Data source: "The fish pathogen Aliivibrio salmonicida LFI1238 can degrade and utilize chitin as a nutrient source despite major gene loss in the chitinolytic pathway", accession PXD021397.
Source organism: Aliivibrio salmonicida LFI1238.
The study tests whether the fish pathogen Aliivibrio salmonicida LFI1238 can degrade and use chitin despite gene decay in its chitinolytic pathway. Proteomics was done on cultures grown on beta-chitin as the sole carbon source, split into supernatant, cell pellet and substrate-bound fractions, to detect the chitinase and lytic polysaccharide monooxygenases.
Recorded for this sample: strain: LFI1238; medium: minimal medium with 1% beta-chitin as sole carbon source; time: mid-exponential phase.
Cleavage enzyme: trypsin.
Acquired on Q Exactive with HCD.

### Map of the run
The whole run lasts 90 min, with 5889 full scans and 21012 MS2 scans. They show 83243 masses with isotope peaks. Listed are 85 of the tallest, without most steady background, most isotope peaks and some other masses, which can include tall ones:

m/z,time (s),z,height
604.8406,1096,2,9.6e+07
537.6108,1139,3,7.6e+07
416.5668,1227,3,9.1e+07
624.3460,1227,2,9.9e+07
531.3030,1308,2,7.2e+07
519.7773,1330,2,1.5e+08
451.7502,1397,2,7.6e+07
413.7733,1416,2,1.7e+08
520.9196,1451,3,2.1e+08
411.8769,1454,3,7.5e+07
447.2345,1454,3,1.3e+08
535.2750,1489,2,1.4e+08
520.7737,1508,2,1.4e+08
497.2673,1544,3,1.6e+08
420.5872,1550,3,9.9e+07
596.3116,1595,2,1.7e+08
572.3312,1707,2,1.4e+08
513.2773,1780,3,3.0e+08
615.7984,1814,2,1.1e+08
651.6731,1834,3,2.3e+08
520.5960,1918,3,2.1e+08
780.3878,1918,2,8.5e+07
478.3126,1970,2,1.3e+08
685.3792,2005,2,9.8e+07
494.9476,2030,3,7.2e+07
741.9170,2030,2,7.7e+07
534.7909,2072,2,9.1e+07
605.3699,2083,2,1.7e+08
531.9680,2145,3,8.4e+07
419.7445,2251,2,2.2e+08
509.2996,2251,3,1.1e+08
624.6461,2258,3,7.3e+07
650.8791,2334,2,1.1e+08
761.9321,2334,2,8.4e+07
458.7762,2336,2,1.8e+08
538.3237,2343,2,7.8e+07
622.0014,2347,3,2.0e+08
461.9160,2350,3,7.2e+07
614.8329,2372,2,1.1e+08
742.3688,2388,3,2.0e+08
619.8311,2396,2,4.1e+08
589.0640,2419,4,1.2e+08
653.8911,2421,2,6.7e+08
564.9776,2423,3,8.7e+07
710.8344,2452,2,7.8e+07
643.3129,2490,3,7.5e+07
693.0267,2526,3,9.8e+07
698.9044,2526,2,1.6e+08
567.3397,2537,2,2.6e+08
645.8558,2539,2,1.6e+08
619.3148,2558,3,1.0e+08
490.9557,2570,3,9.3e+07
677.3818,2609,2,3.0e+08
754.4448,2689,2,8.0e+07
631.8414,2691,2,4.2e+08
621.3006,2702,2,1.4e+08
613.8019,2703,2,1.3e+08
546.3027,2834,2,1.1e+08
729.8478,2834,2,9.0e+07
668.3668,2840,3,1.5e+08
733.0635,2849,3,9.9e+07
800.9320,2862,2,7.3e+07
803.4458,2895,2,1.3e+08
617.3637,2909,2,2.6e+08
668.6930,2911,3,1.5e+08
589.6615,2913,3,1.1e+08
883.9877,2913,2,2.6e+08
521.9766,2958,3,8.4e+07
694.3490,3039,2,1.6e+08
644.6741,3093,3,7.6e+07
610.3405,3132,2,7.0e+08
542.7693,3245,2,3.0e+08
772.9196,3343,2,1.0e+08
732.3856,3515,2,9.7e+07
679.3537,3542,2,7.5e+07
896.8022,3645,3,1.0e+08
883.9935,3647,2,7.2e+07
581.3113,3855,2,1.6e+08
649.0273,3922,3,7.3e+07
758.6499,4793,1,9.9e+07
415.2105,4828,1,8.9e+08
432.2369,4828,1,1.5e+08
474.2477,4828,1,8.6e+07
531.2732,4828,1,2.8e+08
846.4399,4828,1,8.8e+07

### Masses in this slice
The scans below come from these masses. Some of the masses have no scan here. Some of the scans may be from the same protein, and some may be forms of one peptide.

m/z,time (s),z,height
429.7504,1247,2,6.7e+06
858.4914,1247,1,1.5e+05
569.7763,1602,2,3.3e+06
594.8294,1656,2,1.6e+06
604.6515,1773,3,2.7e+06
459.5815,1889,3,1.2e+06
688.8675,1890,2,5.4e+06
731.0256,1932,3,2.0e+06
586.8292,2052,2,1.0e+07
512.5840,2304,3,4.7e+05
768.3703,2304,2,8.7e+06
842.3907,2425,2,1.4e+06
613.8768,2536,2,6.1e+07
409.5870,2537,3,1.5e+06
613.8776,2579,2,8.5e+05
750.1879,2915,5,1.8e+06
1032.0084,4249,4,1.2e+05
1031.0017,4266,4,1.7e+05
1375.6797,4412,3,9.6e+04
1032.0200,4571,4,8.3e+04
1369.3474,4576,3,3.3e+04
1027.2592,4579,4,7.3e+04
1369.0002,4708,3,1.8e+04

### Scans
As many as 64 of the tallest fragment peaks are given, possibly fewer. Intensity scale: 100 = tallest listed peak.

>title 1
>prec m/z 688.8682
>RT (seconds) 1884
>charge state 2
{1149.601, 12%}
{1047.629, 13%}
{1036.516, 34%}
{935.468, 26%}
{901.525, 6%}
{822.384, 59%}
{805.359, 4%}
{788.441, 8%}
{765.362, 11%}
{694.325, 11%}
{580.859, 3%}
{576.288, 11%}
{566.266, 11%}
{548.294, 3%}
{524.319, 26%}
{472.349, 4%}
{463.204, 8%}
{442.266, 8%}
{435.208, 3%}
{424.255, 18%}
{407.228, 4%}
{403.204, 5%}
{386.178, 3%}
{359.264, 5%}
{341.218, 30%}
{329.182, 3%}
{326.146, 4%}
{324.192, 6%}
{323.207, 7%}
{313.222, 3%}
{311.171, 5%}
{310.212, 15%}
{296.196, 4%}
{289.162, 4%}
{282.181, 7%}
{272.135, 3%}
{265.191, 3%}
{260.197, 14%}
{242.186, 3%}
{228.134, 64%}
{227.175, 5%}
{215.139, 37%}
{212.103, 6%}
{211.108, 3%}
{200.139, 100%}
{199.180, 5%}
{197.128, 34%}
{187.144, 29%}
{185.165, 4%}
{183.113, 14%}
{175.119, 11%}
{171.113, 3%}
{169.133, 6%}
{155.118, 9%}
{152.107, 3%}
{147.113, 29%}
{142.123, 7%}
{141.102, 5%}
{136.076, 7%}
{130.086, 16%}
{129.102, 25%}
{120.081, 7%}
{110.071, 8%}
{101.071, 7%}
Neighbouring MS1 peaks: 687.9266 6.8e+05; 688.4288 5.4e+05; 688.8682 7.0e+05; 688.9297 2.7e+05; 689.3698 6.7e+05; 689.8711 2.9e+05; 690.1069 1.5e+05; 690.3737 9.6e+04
Fragment ions: {"200.139": "a(2)", "228.134": "b(2)", "822.384": "y(7)", "215.139": "int(LT)", "1036.516": "y(9)", "197.128": "int(LT-H2O)", "341.218": "b(3)", "187.144": "int(LT-CO)", "935.468": "y(8)", "424.255": "b(4)-H2O", "1149.601": "y(10)", "765.362": "y(6)", "175.119": "y(1)", "566.266": "y(4)", "694.325": "y(5)", "442.266": "b(4)", "136.076": "immonium Y", "101.071": "immonium Q", "323.207": "b(3)-H2O", "324.192": "b(3)-NH3", "403.204": "y(3)", "199.180": "int(LL-CO)", "227.175": "int(LL)", "289.162": "y(2)", "805.359": "y(7)-NH3", "171.113": "int(LG)", "272.135": "y(2)-NH3", "211.108": "b(2)-NH3", "313.222": "a(3)", "386.178": "y(3)-NH3"}
Call: NLLTLGAQYNNR
Match confidence: firm

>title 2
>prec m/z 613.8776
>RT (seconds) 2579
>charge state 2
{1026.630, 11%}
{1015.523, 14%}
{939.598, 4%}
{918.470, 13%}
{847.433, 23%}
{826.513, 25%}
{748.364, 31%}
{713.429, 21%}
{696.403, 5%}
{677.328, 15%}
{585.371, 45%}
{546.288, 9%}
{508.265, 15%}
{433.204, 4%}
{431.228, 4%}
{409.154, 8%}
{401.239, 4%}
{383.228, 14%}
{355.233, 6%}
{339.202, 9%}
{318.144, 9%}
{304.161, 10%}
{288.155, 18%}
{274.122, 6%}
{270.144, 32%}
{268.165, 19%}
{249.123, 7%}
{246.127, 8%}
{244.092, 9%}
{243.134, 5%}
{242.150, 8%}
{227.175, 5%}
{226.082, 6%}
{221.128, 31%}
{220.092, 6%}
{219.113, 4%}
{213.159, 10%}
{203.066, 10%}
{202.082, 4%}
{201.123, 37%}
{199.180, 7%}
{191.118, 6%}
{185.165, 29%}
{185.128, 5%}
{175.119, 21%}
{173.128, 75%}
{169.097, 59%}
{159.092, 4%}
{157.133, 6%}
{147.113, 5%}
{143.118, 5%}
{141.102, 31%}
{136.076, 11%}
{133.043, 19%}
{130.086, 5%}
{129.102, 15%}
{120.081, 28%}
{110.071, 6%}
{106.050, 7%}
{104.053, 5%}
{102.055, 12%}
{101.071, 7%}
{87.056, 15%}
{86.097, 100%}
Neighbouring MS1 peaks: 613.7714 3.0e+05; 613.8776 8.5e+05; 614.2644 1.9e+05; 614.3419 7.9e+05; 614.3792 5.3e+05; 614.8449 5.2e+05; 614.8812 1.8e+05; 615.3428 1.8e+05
Fragment ions: {"86.097": "immonium L/I", "173.128": "a(2)", "585.371": "y(5)", "201.123": "b(2)", "270.144": "b(3)-H2O", "826.513": "y(7)", "713.429": "y(6)", "175.119": "y(1)", "288.155": "b(3)", "383.228": "b(4)-H2O", "1026.630": "y(9)", "339.202": "int(IQP)", "242.150": "int(IQ)", "199.180": "int(II-CO)", "101.071": "immonium Q", "355.233": "int(IIQ)", "227.175": "int(II)", "696.403": "y(6)-NH3", "401.239": "b(4)", "939.598": "y(8)"}
Call: SLSIIQPSLLR
Match confidence: firm
Probably mixed in: VLPAVAMLEER (2+, m/z 614.34): b(2) 213.159, y(2) 304.161, y(3) 433.204, y(4) 546.288, y(5) 677.328, y(6) 748.364, y(7) 847.433, y(8) 918.470, y(9) 1015.523

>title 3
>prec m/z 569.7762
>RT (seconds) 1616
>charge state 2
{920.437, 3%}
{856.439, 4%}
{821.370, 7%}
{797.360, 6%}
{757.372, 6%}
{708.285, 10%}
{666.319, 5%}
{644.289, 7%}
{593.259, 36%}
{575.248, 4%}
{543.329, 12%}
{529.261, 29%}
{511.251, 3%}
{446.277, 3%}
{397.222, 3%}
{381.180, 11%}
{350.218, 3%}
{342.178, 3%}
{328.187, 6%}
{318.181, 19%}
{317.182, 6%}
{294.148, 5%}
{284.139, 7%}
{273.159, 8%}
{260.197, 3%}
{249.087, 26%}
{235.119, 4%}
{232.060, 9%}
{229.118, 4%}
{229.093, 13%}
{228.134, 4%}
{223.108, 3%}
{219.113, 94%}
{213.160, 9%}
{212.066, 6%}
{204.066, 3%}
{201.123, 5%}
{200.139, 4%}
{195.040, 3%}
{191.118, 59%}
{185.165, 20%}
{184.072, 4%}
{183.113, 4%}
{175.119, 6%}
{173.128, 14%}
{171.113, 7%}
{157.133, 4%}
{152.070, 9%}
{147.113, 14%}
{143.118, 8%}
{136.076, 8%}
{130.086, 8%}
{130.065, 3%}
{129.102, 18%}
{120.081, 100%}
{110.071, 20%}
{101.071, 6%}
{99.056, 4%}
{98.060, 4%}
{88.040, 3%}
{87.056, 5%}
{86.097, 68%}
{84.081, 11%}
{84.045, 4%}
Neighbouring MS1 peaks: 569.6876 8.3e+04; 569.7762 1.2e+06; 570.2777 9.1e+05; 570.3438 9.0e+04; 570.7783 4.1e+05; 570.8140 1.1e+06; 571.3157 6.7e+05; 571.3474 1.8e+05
Fragment ions: {"120.081": "immonium F", "219.113": "b(2)", "86.097": "immonium L/I", "191.118": "a(2)", "593.259": "y(5)", "529.261": "y(5)-CH4SO", "185.165": "int(VL-CO)", "318.181": "b(3)", "129.102": "y(1)-H2O", "147.113": "y(1)", "84.081": "immonium K-NH3", "381.180": "y(3)", "708.285": "y(6)", "213.160": "int(VL)", "130.086": "y(1)-NH3", "143.118": "int(AV-CO)", "821.370": "y(7)", "171.113": "int(AV)", "644.289": "y(6)-CH4SO", "757.372": "y(7)-CH4SO", "328.187": "int(VLD)", "317.182": "y(3)-CH4SO", "294.148": "y(2)", "201.123": "int(LD-CO)", "856.439": "y(8)-CH4SO", "575.248": "y(5)-H2O", "229.118": "int(LD)", "88.040": "immonium D", "920.437": "y(8)"}
Call: FAVLDPDSM(ox)K
Match confidence: firm

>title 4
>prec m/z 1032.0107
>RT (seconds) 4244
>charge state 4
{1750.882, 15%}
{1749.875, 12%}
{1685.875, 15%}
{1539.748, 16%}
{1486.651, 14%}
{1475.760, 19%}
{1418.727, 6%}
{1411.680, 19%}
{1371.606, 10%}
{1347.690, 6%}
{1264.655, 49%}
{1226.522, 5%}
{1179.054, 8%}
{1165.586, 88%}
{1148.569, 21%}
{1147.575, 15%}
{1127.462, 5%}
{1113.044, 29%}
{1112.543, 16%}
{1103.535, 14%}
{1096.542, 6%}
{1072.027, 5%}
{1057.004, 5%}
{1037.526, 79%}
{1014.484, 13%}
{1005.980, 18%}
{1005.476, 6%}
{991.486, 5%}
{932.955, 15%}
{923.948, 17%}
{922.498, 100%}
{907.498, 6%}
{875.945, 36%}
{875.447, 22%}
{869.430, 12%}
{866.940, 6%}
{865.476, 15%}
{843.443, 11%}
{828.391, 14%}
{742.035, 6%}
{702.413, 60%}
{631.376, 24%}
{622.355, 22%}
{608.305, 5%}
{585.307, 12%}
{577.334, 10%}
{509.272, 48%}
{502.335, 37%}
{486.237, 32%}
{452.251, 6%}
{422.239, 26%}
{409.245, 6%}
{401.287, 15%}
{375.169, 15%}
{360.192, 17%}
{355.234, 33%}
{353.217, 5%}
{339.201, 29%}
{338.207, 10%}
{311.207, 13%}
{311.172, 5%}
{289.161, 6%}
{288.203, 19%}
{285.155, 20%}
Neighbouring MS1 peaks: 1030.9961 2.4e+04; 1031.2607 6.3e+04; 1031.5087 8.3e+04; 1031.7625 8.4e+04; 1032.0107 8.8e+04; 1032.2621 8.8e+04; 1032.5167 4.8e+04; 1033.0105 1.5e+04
Fragment ions: {"922.498": "y(8)", "1165.586": "y(10)", "1037.526": "y(9)", "702.413": "y(6)", "1264.655": "y(11)", "509.272": "b(5)-NH3", "502.335": "y(4)", "875.945": "y(16)++ isotope", "355.234": "b(3)", "486.237": "int(PIGAM(ox))", "1113.044": "b(19)-NH3++", "339.201": "int(PIGA)", "631.376": "y(5)", "622.355": "b(6)-NH3", "875.447": "y(16)++", "1148.569": "y(10)-H2O isotope", "285.155": "int(ING)", "288.203": "y(2)", "1411.680": "y(12)", "1005.980": "b(17)-NH3++", "923.948": "b(16)-H2O++", "1539.748": "y(14)", "1112.543": "b(19)-H2O++", "375.169": "int(M(ox)VQ)", "401.287": "y(3)", "865.476": "y(7)", "1685.875": "y(16)-CH4SO", "1750.882": "y(16) isotope", "1147.575": "y(10)-H2O", "932.955": "b(16)++", "1014.484": "b(17)++", "1749.875": "y(16)", "585.307": "int(PIGAM(ox)V)", "843.443": "y(16)-CH4SO++", "338.207": "b(3)-NH3", "1005.476": "b(17)-H2O++", "452.251": "b(4)-NH3", "1418.727": "y(13)-CH4SO", "1347.690": "y(12)-CH4SO", "991.486": "y(18)++"}
Call: QLINGLVDAWVHTC(cam)EQYLTMPIGAM(ox)VQDGYAETLLR as its M+3 isotope
Match confidence: good

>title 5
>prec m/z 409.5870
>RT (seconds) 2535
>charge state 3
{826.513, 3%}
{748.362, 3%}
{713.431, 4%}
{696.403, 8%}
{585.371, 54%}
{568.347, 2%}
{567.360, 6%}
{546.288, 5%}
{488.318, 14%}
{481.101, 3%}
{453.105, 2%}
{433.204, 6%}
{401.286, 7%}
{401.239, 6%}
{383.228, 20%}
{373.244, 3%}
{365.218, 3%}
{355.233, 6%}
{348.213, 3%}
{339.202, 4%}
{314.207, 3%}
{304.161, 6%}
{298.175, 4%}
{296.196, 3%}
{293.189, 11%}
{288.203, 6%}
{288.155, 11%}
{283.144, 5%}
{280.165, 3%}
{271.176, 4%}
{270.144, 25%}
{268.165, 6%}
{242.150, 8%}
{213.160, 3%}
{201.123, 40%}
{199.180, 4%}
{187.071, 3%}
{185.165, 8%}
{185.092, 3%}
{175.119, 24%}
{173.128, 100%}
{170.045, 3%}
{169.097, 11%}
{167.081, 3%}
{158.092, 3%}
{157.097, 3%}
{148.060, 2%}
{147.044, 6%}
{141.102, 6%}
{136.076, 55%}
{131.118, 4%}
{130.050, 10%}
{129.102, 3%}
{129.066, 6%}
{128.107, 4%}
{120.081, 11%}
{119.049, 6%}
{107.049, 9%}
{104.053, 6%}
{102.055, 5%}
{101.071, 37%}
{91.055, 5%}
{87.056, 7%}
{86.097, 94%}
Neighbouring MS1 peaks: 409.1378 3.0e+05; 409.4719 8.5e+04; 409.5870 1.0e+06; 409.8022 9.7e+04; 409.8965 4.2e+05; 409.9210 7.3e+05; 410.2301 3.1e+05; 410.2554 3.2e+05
The same neutral mass as scan 2, in a different charge state. Shared peaks include scan 2's b(2), b(3), b(4), y(1), y(5), y(6) and y(7).
Fragment ions: {"173.128": "a(2)", "86.097": "immonium L/I", "585.371": "y(5)", "201.123": "b(2)", "101.071": "immonium Q", "270.144": "b(3)-H2O", "175.119": "y(1)", "383.228": "b(4)-H2O", "488.318": "y(4)", "288.155": "b(3)", "293.189": "y(5)++", "242.150": "int(IQ)", "696.403": "y(6)-NH3", "401.286": "y(3)", "401.239": "b(4)", "355.233": "int(IIQ)", "288.203": "y(2)", "567.360": "y(5)-H2O", "298.175": "int(PSL)", "271.176": "y(2)-NH3", "713.431": "y(6)", "339.202": "int(IQP)", "314.207": "int(LSI)", "158.092": "y(1)-NH3", "157.097": "int(PS-CO)", "185.092": "int(PS)", "373.244": "a(4)", "348.213": "y(6)-H2O++", "826.513": "y(7)", "167.081": "int(PS-H2O)", "280.165": "int(PSL-H2O)", "296.196": "int(LSI-H2O)", "568.347": "y(5)-NH3"}
Call: SLSIIQPSLLR
Match confidence: firm

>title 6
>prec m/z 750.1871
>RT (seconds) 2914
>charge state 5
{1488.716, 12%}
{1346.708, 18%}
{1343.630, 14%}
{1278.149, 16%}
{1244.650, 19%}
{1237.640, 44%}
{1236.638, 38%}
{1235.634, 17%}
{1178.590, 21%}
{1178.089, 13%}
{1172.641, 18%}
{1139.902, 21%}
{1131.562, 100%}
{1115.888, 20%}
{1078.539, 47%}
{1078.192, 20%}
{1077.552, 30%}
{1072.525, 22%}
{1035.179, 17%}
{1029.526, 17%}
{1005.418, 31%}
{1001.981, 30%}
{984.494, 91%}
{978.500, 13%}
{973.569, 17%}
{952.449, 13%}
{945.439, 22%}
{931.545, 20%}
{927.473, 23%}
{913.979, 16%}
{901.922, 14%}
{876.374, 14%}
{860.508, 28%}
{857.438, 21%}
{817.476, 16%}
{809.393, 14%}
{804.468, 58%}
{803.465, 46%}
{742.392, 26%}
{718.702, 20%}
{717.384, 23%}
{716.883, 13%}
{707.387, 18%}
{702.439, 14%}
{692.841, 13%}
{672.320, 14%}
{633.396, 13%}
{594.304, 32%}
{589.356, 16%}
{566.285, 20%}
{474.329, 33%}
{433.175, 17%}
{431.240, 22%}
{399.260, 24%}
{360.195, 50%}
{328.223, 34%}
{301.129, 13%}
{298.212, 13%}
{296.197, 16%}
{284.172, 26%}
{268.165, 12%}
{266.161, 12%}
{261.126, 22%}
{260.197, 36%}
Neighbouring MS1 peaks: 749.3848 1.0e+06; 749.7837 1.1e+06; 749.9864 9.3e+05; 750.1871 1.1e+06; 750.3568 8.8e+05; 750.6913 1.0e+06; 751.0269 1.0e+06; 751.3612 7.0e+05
Fragment ions: {"260.197": "y(2)", "328.223": "b(3)", "474.329": "y(4)", "1077.552": "y(20)++", "860.508": "y(8)", "742.392": "y(14)++", "399.260": "b(4)", "857.438": "y(16)++", "1178.590": "y(22)++ isotope", "1115.888": "y(30)+++", "931.545": "y(9)", "1078.192": "y(29)+++", "718.702": "y(20)+++", "1346.708": "y(13)", "1035.179": "y(28)+++", "589.356": "y(5)", "913.979": "y(17)++", "1278.149": "y(24)++", "702.439": "y(6)", "978.500": "y(18)++", "298.212": "int(IIA)", "1178.089": "y(22)++"}
Call: TIIAIETFYHSLNSPTELTEHGDDKASAIDTIIK as its M+3 isotope
Match confidence: good

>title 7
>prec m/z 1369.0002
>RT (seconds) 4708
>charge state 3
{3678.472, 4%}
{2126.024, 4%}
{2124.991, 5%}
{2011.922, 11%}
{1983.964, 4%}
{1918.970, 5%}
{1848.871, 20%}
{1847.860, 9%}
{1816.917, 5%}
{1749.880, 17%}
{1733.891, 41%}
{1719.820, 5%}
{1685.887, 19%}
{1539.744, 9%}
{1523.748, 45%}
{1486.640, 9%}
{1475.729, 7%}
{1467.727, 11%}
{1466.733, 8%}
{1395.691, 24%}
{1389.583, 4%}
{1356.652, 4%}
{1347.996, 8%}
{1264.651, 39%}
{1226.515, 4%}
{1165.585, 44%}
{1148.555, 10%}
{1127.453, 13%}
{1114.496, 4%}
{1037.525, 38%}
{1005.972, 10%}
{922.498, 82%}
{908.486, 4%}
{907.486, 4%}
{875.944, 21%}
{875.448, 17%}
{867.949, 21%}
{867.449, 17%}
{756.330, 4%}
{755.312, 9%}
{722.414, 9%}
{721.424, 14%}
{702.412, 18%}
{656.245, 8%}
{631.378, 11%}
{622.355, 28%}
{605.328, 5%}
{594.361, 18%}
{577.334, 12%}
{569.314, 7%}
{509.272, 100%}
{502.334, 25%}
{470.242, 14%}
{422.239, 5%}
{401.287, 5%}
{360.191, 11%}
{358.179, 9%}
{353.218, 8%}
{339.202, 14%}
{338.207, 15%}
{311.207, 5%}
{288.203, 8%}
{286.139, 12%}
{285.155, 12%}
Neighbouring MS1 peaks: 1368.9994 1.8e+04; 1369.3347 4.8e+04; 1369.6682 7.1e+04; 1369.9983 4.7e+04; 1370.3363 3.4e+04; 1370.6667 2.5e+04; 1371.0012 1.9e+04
Fragment ions: {"509.272": "b(5)", "922.498": "y(8)", "1523.748": "y(14)", "1165.585": "y(10)", "1733.891": "y(16)", "1264.651": "y(11)", "1037.525": "y(9)", "622.355": "b(6)", "502.334": "y(4)", "1395.691": "y(12)", "867.949": "y(16)++ isotope", "1848.871": "b(16) isotope", "702.412": "y(6)", "594.361": "a(6)", "867.449": "y(16)++", "338.207": "b(3)", "470.242": "int(PIGAM)", "721.424": "b(7)", "339.202": "int(PIGA)", "286.139": "int(VDA)", "285.155": "int(ING)", "1467.727": "y(13) isotope", "631.378": "y(5)", "1148.555": "y(10)-NH3", "1005.972": "b(17)++", "358.179": "int(M(ox)PI)", "1847.860": "b(16)", "1466.733": "y(13)", "288.203": "y(2)", "569.314": "int(PIGAMV)", "401.287": "y(3)", "1719.820": "b(15)", "1816.917": "y(17)-CH4SO", "605.328": "b(6)-NH3", "908.486": "b(9) isotope", "907.486": "b(9)"}
Call: (pyro)-QLINGLVDAWVHTC(cam)EQYLTM(ox)PIGAMVQDGYAETLLR
Match confidence: firm

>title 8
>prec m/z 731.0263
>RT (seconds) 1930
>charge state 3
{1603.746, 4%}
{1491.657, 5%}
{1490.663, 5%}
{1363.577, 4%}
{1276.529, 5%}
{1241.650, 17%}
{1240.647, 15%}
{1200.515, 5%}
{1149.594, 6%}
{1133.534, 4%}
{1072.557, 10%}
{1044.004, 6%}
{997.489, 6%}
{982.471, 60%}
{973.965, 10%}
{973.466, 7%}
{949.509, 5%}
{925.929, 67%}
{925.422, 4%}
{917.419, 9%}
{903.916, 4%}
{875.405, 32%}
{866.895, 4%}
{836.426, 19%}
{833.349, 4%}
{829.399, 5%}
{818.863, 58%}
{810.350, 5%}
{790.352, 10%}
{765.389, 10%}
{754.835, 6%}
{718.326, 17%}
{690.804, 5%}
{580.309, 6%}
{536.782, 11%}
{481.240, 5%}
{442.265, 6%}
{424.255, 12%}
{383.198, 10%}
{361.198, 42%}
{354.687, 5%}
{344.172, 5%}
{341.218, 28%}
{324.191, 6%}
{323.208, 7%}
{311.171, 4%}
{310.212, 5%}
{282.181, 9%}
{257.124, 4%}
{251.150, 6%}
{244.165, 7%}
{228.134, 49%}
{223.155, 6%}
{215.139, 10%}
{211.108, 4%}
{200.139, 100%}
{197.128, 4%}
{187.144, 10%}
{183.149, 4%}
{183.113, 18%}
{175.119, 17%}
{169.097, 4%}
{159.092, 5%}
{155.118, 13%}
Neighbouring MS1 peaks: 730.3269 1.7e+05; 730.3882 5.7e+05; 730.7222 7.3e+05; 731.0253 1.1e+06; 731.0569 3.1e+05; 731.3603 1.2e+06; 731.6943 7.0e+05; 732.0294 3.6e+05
Compared with scan 1, this peptide measures about 814.34 Da heavier. The peaks in common include that scan's b(2), b(3), b(4) and y(1).
Fragment ions: {"200.139": "a(2)", "925.929": "y(15)++", "982.471": "y(16)++", "818.863": "y(13)++", "228.134": "b(2)", "361.198": "y(2)", "875.405": "y(14)++", "341.218": "b(3)", "175.119": "y(1)", "718.326": "y(5)", "424.255": "b(4)-H2O", "187.144": "int(LT-CO)", "790.352": "y(12)++", "973.965": "y(16)-NH3++", "215.139": "int(LT)", "917.419": "y(15)-NH3++", "323.208": "b(3)-H2O", "973.466": "y(16)-H2O++", "324.191": "b(3)-NH3", "442.265": "b(4)", "754.835": "y(11)++", "1491.657": "y(11)-H2O isotope", "1490.663": "y(11)-H2O", "1200.515": "y(9)-NH3", "344.172": "y(2)-NH3", "159.092": "immonium W", "690.804": "y(10)++", "810.350": "y(13)-NH3++", "1363.577": "y(10)-NH3", "211.108": "b(2)-NH3", "197.128": "int(LT-H2O)", "833.349": "y(6)", "866.895": "y(14)-NH3++", "257.124": "int(GAQ)"}
Call: NLLTLGAQYNNRDNNEWR
Match confidence: firm
Probably mixed in: HITEVQGAIPAPLNYHGFPK (3+, m/z 730.39): y(2) 244.165, b(2) 251.150, b(4) 481.240, b(5) 580.309, b(7) 765.389, b(8) 836.426, b(9) 949.509, y(9) 1072.557, y(11) 1240.647

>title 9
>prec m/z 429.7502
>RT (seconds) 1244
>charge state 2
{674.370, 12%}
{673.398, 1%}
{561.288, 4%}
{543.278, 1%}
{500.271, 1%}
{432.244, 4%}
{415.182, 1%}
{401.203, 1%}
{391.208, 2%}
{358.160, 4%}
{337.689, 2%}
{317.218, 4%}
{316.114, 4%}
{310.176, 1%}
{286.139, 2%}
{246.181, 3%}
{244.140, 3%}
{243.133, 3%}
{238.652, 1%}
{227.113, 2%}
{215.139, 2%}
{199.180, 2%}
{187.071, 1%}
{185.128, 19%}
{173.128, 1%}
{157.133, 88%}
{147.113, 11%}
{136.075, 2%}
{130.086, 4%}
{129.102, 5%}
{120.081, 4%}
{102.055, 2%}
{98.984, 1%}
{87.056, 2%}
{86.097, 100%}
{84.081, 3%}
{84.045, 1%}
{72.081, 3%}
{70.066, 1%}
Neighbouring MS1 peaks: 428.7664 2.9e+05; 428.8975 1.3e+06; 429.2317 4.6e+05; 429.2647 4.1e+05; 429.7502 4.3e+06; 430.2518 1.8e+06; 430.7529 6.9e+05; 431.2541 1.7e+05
Fragment ions: {"86.097": "immonium L/I", "157.133": "a(2)", "185.128": "b(2)", "674.370": "y(6)", "147.113": "y(1)", "129.102": "y(1)-H2O", "432.244": "y(4)", "561.288": "y(5)", "130.086": "y(1)-NH3", "316.114": "int(EDA)", "358.160": "int(LED)", "317.218": "y(3)", "246.181": "y(2)", "84.081": "immonium K-NH3", "243.133": "int(LE)", "72.081": "immonium V", "102.055": "immonium E", "215.139": "int(LE-CO)", "286.139": "int(DAV)", "337.689": "y(6)++", "187.071": "int(DA)", "415.182": "int(EDAV)", "84.045": "immonium E-H2O", "543.278": "y(5)-H2O"}
Call: AILEDAVK
Match confidence: firm

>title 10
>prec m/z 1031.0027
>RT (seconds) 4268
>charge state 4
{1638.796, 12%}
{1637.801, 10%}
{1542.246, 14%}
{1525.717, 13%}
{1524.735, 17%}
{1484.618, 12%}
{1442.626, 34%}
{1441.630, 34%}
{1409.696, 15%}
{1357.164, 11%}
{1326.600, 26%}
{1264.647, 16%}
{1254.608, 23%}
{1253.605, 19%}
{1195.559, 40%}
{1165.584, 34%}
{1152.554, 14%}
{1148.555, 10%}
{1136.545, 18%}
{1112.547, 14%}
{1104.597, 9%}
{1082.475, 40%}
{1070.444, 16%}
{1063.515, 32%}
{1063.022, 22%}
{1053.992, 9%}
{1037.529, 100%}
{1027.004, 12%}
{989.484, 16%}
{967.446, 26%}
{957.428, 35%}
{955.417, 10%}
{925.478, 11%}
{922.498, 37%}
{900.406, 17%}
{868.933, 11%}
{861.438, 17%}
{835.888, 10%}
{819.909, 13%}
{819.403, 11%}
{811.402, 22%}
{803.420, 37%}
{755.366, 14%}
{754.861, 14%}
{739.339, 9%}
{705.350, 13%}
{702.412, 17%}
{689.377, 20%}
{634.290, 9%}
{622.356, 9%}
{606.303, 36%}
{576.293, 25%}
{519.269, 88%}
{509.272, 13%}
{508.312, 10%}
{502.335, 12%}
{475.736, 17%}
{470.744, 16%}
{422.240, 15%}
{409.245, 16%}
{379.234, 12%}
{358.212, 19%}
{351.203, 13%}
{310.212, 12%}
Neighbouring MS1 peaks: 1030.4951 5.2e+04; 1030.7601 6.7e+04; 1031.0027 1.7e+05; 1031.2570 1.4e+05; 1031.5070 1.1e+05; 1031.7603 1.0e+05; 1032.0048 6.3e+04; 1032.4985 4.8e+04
Against scan 7, this peptide measures about 16.00 Da heavier. The peaks in common include scan 7's b(5), b(6), y(4), y(6), y(8), y(9), y(10) and y(11).
Fragment ions: {"1037.529": "y(9)", "519.269": "y(9)++", "922.498": "y(8)", "1165.584": "y(10)", "702.412": "y(6)", "1264.647": "y(11)", "509.272": "b(5)", "310.212": "a(3)", "502.335": "y(4)", "1148.555": "y(10)-NH3", "622.356": "b(6)", "1053.992": "b(18)-NH3++"}
Call: (pyro)-QLINGLVDAWVHTC(cam)EQYLTM(ox)PIGAM(ox)VQDGYAETLLR
Match confidence: tentative

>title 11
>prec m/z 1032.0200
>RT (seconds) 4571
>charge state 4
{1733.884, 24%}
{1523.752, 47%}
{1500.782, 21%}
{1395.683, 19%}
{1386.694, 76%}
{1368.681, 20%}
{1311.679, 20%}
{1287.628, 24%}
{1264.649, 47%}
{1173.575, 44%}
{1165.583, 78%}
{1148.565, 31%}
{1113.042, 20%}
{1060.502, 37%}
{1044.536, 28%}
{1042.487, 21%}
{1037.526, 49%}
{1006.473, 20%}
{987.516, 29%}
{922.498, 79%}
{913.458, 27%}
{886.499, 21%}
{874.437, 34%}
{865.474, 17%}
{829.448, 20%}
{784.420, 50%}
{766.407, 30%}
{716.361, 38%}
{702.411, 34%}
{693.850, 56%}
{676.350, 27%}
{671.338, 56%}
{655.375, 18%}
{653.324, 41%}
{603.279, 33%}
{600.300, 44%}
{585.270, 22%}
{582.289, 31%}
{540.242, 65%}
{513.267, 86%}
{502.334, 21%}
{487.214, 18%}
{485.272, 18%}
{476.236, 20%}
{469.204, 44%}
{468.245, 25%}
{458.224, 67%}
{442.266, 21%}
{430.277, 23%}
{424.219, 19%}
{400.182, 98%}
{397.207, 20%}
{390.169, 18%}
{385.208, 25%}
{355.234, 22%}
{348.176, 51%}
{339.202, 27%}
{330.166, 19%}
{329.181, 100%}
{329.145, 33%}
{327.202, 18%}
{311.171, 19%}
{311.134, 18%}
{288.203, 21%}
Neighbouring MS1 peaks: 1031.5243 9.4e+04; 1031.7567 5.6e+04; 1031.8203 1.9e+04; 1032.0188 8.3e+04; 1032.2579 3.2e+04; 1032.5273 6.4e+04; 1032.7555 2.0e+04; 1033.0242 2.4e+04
Fragment ions: {"400.182": "int(VQDG)", "922.498": "y(8)", "1165.583": "y(10)", "1037.526": "y(9)", "1523.752": "y(14)", "1264.649": "y(11)", "702.411": "y(6)", "1148.565": "y(10)-NH3", "339.202": "int(PIGA)", "385.208": "int(GLVD)", "1733.884": "y(16)", "355.234": "b(3)", "502.334": "y(4)", "288.203": "y(2)", "1113.042": "b(19)-NH3++", "1395.683": "y(12)", "865.474": "y(7)"}
Call: QLINGLVDAWVHTC(cam)EQYLTM(ox)PIGAMVQDGYAETLLR as its M+3 isotope
Match confidence: tentative
Runners-up: QLIN(deam)GLVDAWVHTC(cam)EQYLTM(ox)PIGAMVQDGYAETLLR as its M+2 isotope (speculative); QLINGLVDAW(ox)VHTC(cam)EQYLTMPIGAMVQDGYAETLLR as its M+3 isotope (speculative)

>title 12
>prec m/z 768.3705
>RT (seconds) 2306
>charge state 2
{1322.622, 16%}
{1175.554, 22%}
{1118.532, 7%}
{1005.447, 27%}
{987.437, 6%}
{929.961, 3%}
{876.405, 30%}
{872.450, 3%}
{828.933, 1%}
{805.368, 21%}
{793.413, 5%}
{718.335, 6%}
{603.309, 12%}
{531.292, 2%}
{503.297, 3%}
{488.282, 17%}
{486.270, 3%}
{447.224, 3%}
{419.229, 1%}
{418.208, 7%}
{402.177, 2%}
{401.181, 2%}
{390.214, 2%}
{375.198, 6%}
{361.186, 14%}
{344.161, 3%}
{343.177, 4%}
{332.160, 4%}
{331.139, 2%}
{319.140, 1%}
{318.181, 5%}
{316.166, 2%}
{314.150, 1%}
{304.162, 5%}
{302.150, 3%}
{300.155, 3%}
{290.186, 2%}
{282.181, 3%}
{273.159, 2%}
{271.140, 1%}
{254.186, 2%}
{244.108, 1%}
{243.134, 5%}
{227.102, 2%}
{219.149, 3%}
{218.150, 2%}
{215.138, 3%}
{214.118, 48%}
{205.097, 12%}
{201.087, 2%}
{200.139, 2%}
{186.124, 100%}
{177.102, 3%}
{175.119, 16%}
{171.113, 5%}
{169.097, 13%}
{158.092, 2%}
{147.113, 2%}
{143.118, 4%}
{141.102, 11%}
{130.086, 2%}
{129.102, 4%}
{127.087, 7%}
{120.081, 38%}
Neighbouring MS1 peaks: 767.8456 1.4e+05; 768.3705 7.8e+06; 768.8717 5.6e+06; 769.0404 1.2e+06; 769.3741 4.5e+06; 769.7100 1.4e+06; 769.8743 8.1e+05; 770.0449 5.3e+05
Fragment ions: {"186.124": "a(2)", "214.118": "b(2)", "120.081": "immonium F", "876.405": "y(8)", "1005.447": "y(9)", "1175.554": "y(11)", "805.368": "y(7)", "488.282": "y(4)", "175.119": "y(1)", "1322.622": "y(12)", "361.186": "b(3)", "603.309": "y(5)", "205.097": "int(FG)", "418.208": "b(4)", "1118.532": "y(10)", "375.198": "y(3)", "987.437": "y(9)-H2O", "718.335": "y(6)", "171.113": "int(GL)", "318.181": "int(FGL)", "243.134": "int(LE)", "304.162": "y(2)", "143.118": "int(GL-CO)", "343.177": "b(3)-H2O", "300.155": "int(GLE)", "177.102": "int(FG-CO)", "215.138": "int(LE-CO)", "447.224": "int(FGLE)", "503.297": "a(5)", "344.161": "b(3)-NH3", "201.087": "int(EA)", "158.092": "y(1)-NH3", "401.181": "b(4)-NH3", "531.292": "b(5)", "390.214": "a(4)"}
Call: NVFGLEASDDLAER
Match confidence: firm

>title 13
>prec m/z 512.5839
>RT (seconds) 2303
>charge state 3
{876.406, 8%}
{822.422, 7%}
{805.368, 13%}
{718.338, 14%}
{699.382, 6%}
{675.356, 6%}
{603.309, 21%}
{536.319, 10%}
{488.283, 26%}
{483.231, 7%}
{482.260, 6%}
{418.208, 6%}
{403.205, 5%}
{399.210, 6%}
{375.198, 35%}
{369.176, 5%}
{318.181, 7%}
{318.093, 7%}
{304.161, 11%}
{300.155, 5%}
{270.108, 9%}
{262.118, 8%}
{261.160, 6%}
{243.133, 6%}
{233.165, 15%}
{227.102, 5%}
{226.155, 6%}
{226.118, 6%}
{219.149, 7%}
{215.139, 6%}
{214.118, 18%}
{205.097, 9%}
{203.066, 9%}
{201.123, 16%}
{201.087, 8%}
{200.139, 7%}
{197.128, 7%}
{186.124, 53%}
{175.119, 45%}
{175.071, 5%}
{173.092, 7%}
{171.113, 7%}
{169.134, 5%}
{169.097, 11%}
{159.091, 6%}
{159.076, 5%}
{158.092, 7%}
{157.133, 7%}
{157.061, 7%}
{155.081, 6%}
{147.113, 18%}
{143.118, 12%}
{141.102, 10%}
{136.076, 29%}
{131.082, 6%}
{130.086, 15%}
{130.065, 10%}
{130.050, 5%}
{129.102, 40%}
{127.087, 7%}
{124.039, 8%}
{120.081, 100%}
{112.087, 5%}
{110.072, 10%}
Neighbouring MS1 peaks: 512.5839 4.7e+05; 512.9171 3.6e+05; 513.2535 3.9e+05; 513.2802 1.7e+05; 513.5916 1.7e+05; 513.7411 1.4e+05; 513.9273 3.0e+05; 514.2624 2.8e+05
The same neutral mass as scan 12, at another charge and at about the same time. The peaks in common include scan 12's y(1), y(2), y(3), y(4), y(5), y(6), y(7) and y(8).
Fragment ions: {"120.081": "immonium F", "186.124": "a(2)", "175.119": "y(1)", "375.198": "y(3)", "488.283": "y(4)", "603.309": "y(5)", "214.118": "b(2)", "718.338": "y(6)", "805.368": "y(7)", "143.118": "int(GL-CO)", "304.161": "y(2)", "203.066": "int(SD)", "205.097": "int(FG)", "876.406": "y(8)", "201.087": "int(EA)", "171.113": "int(GL)", "318.093": "int(SDD)", "173.092": "int(EA-CO)", "158.092": "y(1)-NH3", "318.181": "int(FGL)", "215.139": "int(LE-CO)", "418.208": "b(4)", "243.133": "int(LE)", "131.082": "int(AS-CO)", "300.155": "int(GLE)", "175.071": "int(SD-CO)", "159.076": "int(AS)", "112.087": "immonium R-NH3"}
Call: NVFGLEASDDLAER
Match confidence: firm

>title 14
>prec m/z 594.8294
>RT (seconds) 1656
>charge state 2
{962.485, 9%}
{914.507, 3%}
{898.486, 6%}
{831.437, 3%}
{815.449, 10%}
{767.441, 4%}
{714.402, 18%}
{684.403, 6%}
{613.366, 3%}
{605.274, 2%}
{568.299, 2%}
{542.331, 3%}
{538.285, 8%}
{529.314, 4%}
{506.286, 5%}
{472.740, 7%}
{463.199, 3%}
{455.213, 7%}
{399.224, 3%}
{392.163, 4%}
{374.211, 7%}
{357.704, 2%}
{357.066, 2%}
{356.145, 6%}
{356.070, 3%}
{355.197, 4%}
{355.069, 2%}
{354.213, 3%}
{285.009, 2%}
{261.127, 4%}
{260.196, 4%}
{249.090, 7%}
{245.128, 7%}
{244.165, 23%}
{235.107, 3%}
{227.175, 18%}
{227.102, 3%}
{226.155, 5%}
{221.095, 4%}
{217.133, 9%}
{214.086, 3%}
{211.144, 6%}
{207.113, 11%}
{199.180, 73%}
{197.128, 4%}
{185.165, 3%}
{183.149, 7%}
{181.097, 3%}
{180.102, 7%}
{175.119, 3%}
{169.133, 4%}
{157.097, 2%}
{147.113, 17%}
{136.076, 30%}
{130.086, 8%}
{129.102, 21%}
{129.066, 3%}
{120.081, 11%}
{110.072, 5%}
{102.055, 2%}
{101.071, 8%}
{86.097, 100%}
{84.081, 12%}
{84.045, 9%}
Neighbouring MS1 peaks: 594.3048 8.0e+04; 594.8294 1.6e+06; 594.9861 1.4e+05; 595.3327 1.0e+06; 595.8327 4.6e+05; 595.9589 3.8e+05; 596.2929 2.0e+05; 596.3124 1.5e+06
Fragment ions: {"86.097": "immonium L/I", "244.165": "y(2)", "129.102": "y(1)-H2O", "147.113": "y(1)", "84.081": "immonium K-NH3", "120.081": "immonium F", "84.045": "immonium Q-NH3", "538.285": "y(10)++", "130.086": "y(1)-NH3", "101.071": "immonium Q", "183.149": "a(2)", "684.403": "y(7)", "211.144": "b(2)", "226.155": "y(2)-H2O", "506.286": "y(10)-CH4SO++", "392.163": "int(PFM(ox))", "355.197": "y(3)-NH3", "767.441": "y(8)-CH4SO", "831.437": "y(8)", "613.366": "y(6)", "463.199": "int(PFM(ox)A)", "354.213": "y(3)-H2O", "914.507": "y(9)-CH4SO", "542.331": "y(5)", "605.274": "int(PFM(ox)AAA)"}
Call: LPFM(ox)AAAVQPK
Match confidence: good

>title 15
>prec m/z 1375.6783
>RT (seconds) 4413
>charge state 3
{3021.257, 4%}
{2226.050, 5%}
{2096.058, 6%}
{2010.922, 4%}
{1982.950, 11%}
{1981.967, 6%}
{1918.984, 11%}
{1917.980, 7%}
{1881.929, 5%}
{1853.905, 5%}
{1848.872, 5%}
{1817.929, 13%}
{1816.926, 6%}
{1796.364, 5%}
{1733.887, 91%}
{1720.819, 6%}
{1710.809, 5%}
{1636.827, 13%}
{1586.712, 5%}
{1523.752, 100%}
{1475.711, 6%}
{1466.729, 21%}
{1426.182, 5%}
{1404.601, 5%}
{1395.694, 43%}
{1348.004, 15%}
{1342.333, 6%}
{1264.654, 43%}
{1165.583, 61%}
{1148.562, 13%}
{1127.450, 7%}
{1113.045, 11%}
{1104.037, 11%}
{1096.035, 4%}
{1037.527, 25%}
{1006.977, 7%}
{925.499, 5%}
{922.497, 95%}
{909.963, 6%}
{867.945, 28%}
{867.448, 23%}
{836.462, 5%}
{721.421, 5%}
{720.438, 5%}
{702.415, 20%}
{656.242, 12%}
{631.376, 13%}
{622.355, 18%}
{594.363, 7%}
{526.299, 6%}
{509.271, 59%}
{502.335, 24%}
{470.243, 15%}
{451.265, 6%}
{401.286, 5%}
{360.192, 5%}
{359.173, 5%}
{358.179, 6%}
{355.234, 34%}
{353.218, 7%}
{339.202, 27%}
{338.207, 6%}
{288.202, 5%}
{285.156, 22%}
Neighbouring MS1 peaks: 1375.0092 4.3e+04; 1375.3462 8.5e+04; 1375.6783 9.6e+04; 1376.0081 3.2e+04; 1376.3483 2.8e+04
Fragment ions: {"1523.752": "y(14)", "922.497": "y(8)", "1733.887": "y(16)", "1165.583": "y(10)", "509.271": "b(5)-NH3", "1264.654": "y(11)", "1395.694": "y(12)", "355.234": "b(3)", "867.945": "y(16)++ isotope", "339.202": "int(PIGA)", "1037.527": "y(9)", "502.335": "y(4)", "867.448": "y(16)++", "285.156": "int(ING)", "1466.729": "y(13)", "702.415": "y(6)", "622.355": "b(6)-NH3", "470.243": "int(PIGAM)", "1817.929": "y(17)-CH4SO isotope", "631.376": "y(5)", "1636.827": "y(15)", "1148.562": "y(10)-NH3", "1113.045": "b(19)-NH3++", "1918.984": "y(18)-CH4SO isotope", "1917.980": "y(18)-CH4SO", "1981.967": "y(18)", "526.299": "b(5)", "1816.926": "y(17)-CH4SO", "451.265": "b(4)-H2O", "358.179": "int(M(ox)PI)", "338.207": "b(3)-NH3", "720.438": "b(7)-H2O", "401.286": "y(3)", "1710.809": "b(30)++", "359.173": "int(MVQ)", "288.202": "y(2)", "721.421": "b(7)-NH3", "2010.922": "b(17)-NH3"}
Call: QLINGLVDAWVHTC(cam)EQYLTM(ox)PIGAMVQDGYAETLLR as its M+3 isotope
Match confidence: fair

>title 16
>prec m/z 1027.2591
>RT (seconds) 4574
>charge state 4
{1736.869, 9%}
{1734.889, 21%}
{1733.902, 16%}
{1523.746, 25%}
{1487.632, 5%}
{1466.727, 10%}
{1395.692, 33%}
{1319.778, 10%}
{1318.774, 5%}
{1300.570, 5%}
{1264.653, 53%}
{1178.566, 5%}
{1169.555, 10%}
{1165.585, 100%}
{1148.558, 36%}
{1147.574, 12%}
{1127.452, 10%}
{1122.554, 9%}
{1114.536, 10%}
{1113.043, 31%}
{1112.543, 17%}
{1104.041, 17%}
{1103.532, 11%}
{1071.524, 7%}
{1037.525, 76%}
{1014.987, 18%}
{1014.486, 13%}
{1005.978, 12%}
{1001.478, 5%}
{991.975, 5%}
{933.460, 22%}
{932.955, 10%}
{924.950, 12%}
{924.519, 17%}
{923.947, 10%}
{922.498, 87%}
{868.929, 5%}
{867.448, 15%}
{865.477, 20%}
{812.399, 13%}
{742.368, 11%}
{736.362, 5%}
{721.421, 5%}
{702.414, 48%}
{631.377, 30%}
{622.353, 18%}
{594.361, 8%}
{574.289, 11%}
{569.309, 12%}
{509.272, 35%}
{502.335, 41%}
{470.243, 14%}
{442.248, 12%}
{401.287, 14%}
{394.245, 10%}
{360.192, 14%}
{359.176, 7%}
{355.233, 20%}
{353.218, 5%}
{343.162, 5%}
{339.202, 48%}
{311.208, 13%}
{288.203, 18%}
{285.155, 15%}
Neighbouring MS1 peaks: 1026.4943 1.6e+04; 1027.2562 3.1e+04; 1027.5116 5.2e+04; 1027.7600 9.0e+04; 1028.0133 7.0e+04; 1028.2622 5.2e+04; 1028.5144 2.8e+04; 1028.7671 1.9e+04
Against scan 7, the neutral mass is about 1.03 Da heavier. Recurring here: scan 7's y(9), y(10), y(11), y(12), y(13), y(14), y(16) and y(16)++.
Fragment ions: {"1165.585": "y(10)", "922.498": "y(8)", "1037.525": "y(9)", "1264.653": "y(11)", "702.414": "y(6)", "339.202": "int(PIGA)", "502.335": "y(4)", "1148.558": "y(10)-NH3", "509.272": "b(5)-NH3", "1395.692": "y(12)", "1113.043": "b(19)-NH3++", "631.377": "y(5)", "1523.746": "y(14)", "355.233": "b(3)", "865.477": "y(7)", "1014.987": "b(17)++ isotope", "288.203": "y(2)", "622.353": "b(6)-NH3", "1112.543": "b(19)-H2O++", "924.519": "b(9)", "1733.902": "y(16)", "867.448": "y(16)++", "285.155": "int(ING)", "470.243": "int(PIGAM)", "401.287": "y(3)", "1014.486": "b(17)++", "1147.574": "y(10)-H2O", "569.309": "int(PIGAMV)", "1005.978": "b(17)-NH3++", "574.289": "y(10)-H2O++", "923.947": "b(16)-H2O++", "1466.727": "y(13)", "932.955": "b(16)++", "359.176": "int(MVQ)", "1178.566": "b(20)-NH3++", "721.421": "b(7)-NH3", "868.929": "b(15)++", "343.162": "int(VQD)"}
Call: QLINGLVDAWVHTC(cam)EQYLTMPIGAMVQDGYAETLLR
Match confidence: firm

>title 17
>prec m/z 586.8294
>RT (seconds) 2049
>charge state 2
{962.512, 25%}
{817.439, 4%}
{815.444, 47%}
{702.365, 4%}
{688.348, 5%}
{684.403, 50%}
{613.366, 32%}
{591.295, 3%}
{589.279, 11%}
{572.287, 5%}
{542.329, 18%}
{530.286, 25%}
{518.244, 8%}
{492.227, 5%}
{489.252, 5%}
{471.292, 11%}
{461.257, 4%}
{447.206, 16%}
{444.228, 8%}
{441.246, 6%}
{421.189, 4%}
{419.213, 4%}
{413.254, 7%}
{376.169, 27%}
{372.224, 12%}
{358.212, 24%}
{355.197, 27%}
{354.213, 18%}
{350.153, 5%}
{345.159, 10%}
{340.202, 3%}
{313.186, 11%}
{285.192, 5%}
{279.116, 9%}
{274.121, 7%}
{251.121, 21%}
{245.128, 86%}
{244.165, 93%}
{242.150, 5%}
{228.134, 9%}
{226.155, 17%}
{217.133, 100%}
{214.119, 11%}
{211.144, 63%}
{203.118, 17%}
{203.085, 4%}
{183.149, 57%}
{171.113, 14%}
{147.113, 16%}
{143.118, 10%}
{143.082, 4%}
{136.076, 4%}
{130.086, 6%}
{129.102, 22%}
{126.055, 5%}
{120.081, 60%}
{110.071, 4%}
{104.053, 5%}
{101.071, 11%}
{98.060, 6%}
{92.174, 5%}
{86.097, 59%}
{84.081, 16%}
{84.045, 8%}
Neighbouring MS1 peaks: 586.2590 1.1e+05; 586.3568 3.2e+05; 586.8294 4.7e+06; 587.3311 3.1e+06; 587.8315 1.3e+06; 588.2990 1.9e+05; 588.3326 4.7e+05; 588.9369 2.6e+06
Against scan 14, the neutral mass is about 16.00 Da lighter. Recurring here: that scan's b(2), y(1), y(2), y(5), y(6) and y(7). Moved by the same mass, divided by the ion's charge: that scan's y(8) to 815.444, y(10)++ to 530.286.
Fragment ions: {"217.133": "int(PF-CO)", "244.165": "y(2)", "245.128": "int(PF)", "211.144": "b(2)", "120.081": "immonium F", "86.097": "immonium L/I", "183.149": "a(2)", "684.403": "y(7)", "815.444": "y(8)", "613.366": "y(6)", "376.169": "int(PFM)", "355.197": "y(3)-NH3", "530.286": "y(10)++", "962.512": "y(9)", "358.212": "b(3)", "129.102": "y(1)-H2O", "251.121": "int(FM-CO)", "354.213": "y(3)-H2O", "542.329": "y(5)", "226.155": "y(2)-H2O", "84.081": "immonium K-NH3", "447.206": "int(PFMA)", "147.113": "y(1)", "171.113": "int(AV)", "372.224": "y(3)", "101.071": "immonium Q", "589.279": "int(PFMAAA)", "471.292": "y(4)", "214.119": "int(AAA)", "313.186": "int(AAAV)", "345.159": "int(MAAA)", "143.118": "int(AV-CO)", "279.116": "int(FM)", "228.134": "int(VQ)", "84.045": "immonium Q-NH3", "518.244": "int(PFMAA)", "274.121": "int(MAA)", "130.086": "y(1)-NH3", "104.053": "immonium M", "242.150": "int(AAV)", "350.153": "int(FMA)", "489.252": "b(4)", "461.257": "a(4)", "421.189": "int(FMAA)", "702.365": "b(7)", "143.082": "int(AA)", "203.085": "int(MA)", "340.202": "b(3)-H2O"}
Call: LPFMAAAVQPK
Match confidence: firm

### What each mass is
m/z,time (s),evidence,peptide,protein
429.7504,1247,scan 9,AILEDAVK,Iron-containing alcohol dehydrogenase (B6EJ51)
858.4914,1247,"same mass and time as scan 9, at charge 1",AILEDAVK,Iron-containing alcohol dehydrogenase (B6EJ51)
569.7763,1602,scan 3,FAVLDPDSM(ox)K,Iron-containing alcohol dehydrogenase (B6EJ51)
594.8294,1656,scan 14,LPFM(ox)AAAVQPK,Iron-containing alcohol dehydrogenase (B6EJ51)
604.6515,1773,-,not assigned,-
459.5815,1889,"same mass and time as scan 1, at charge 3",NLLTLGAQYNNR,Iron-containing alcohol dehydrogenase (B6EJ51)
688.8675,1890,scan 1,NLLTLGAQYNNR,Iron-containing alcohol dehydrogenase (B6EJ51)
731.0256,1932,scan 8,NLLTLGAQYNNRDNNEWR,Iron-containing alcohol dehydrogenase (B6EJ51)
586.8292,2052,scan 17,LPFMAAAVQPK,Iron-containing alcohol dehydrogenase (B6EJ51)
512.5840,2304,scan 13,NVFGLEASDDLAER,Iron-containing alcohol dehydrogenase (B6EJ51)
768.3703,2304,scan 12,NVFGLEASDDLAER,Iron-containing alcohol dehydrogenase (B6EJ51)
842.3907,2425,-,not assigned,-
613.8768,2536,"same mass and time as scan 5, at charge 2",SLSIIQPSLLR,Iron-containing alcohol dehydrogenase (B6EJ51)
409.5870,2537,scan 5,SLSIIQPSLLR,Iron-containing alcohol dehydrogenase (B6EJ51)
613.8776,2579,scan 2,SLSIIQPSLLR,Iron-containing alcohol dehydrogenase (B6EJ51)
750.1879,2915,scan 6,TIIAIETFYHSLNSPTELTEHGDDKASAIDTIIK as its M+3 isotope,Iron-containing alcohol dehydrogenase (B6EJ51)
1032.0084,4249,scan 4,QLINGLVDAWVHTC(cam)EQYLTMPIGAM(ox)VQDGYAETLLR as its M+3 isotope,Iron-containing alcohol dehydrogenase (B6EJ51)
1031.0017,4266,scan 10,(pyro)-QLINGLVDAWVHTC(cam)EQYLTM(ox)PIGAM(ox)VQDGYAETLLR (uncertain),"Iron-containing alcohol dehydrogenase (B6EJ51), if the peptide is right"
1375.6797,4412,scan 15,QLINGLVDAWVHTC(cam)EQYLTM(ox)PIGAMVQDGYAETLLR as its M+3 isotope (uncertain),"Iron-containing alcohol dehydrogenase (B6EJ51), if the peptide is right"
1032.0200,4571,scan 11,QLINGLVDAWVHTC(cam)EQYLTM(ox)PIGAMVQDGYAETLLR as its M+3 isotope (modification uncertain),Iron-containing alcohol dehydrogenase (B6EJ51)
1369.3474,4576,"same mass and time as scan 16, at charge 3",QLINGLVDAWVHTC(cam)EQYLTMPIGAMVQDGYAETLLR,Iron-containing alcohol dehydrogenase (B6EJ51)
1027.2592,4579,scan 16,QLINGLVDAWVHTC(cam)EQYLTMPIGAMVQDGYAETLLR,Iron-containing alcohol dehydrogenase (B6EJ51)
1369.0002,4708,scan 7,(pyro)-QLINGLVDAWVHTC(cam)EQYLTM(ox)PIGAMVQDGYAETLLR,Iron-containing alcohol dehydrogenase (B6EJ51)

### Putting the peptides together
- Scans 1, 2, 3, 4, 5, 6, 7, 8, 9, 11, 12, 13, 14, 16 and 17: 9 peptides of Iron-containing alcohol dehydrogenase (VSAL_I1094, B6EJ51). These scans cover residues 157-177, 183-236, 279-289, 305-352 and 375-382 of its 382 residues. Scans 10 and 15 may belong here too.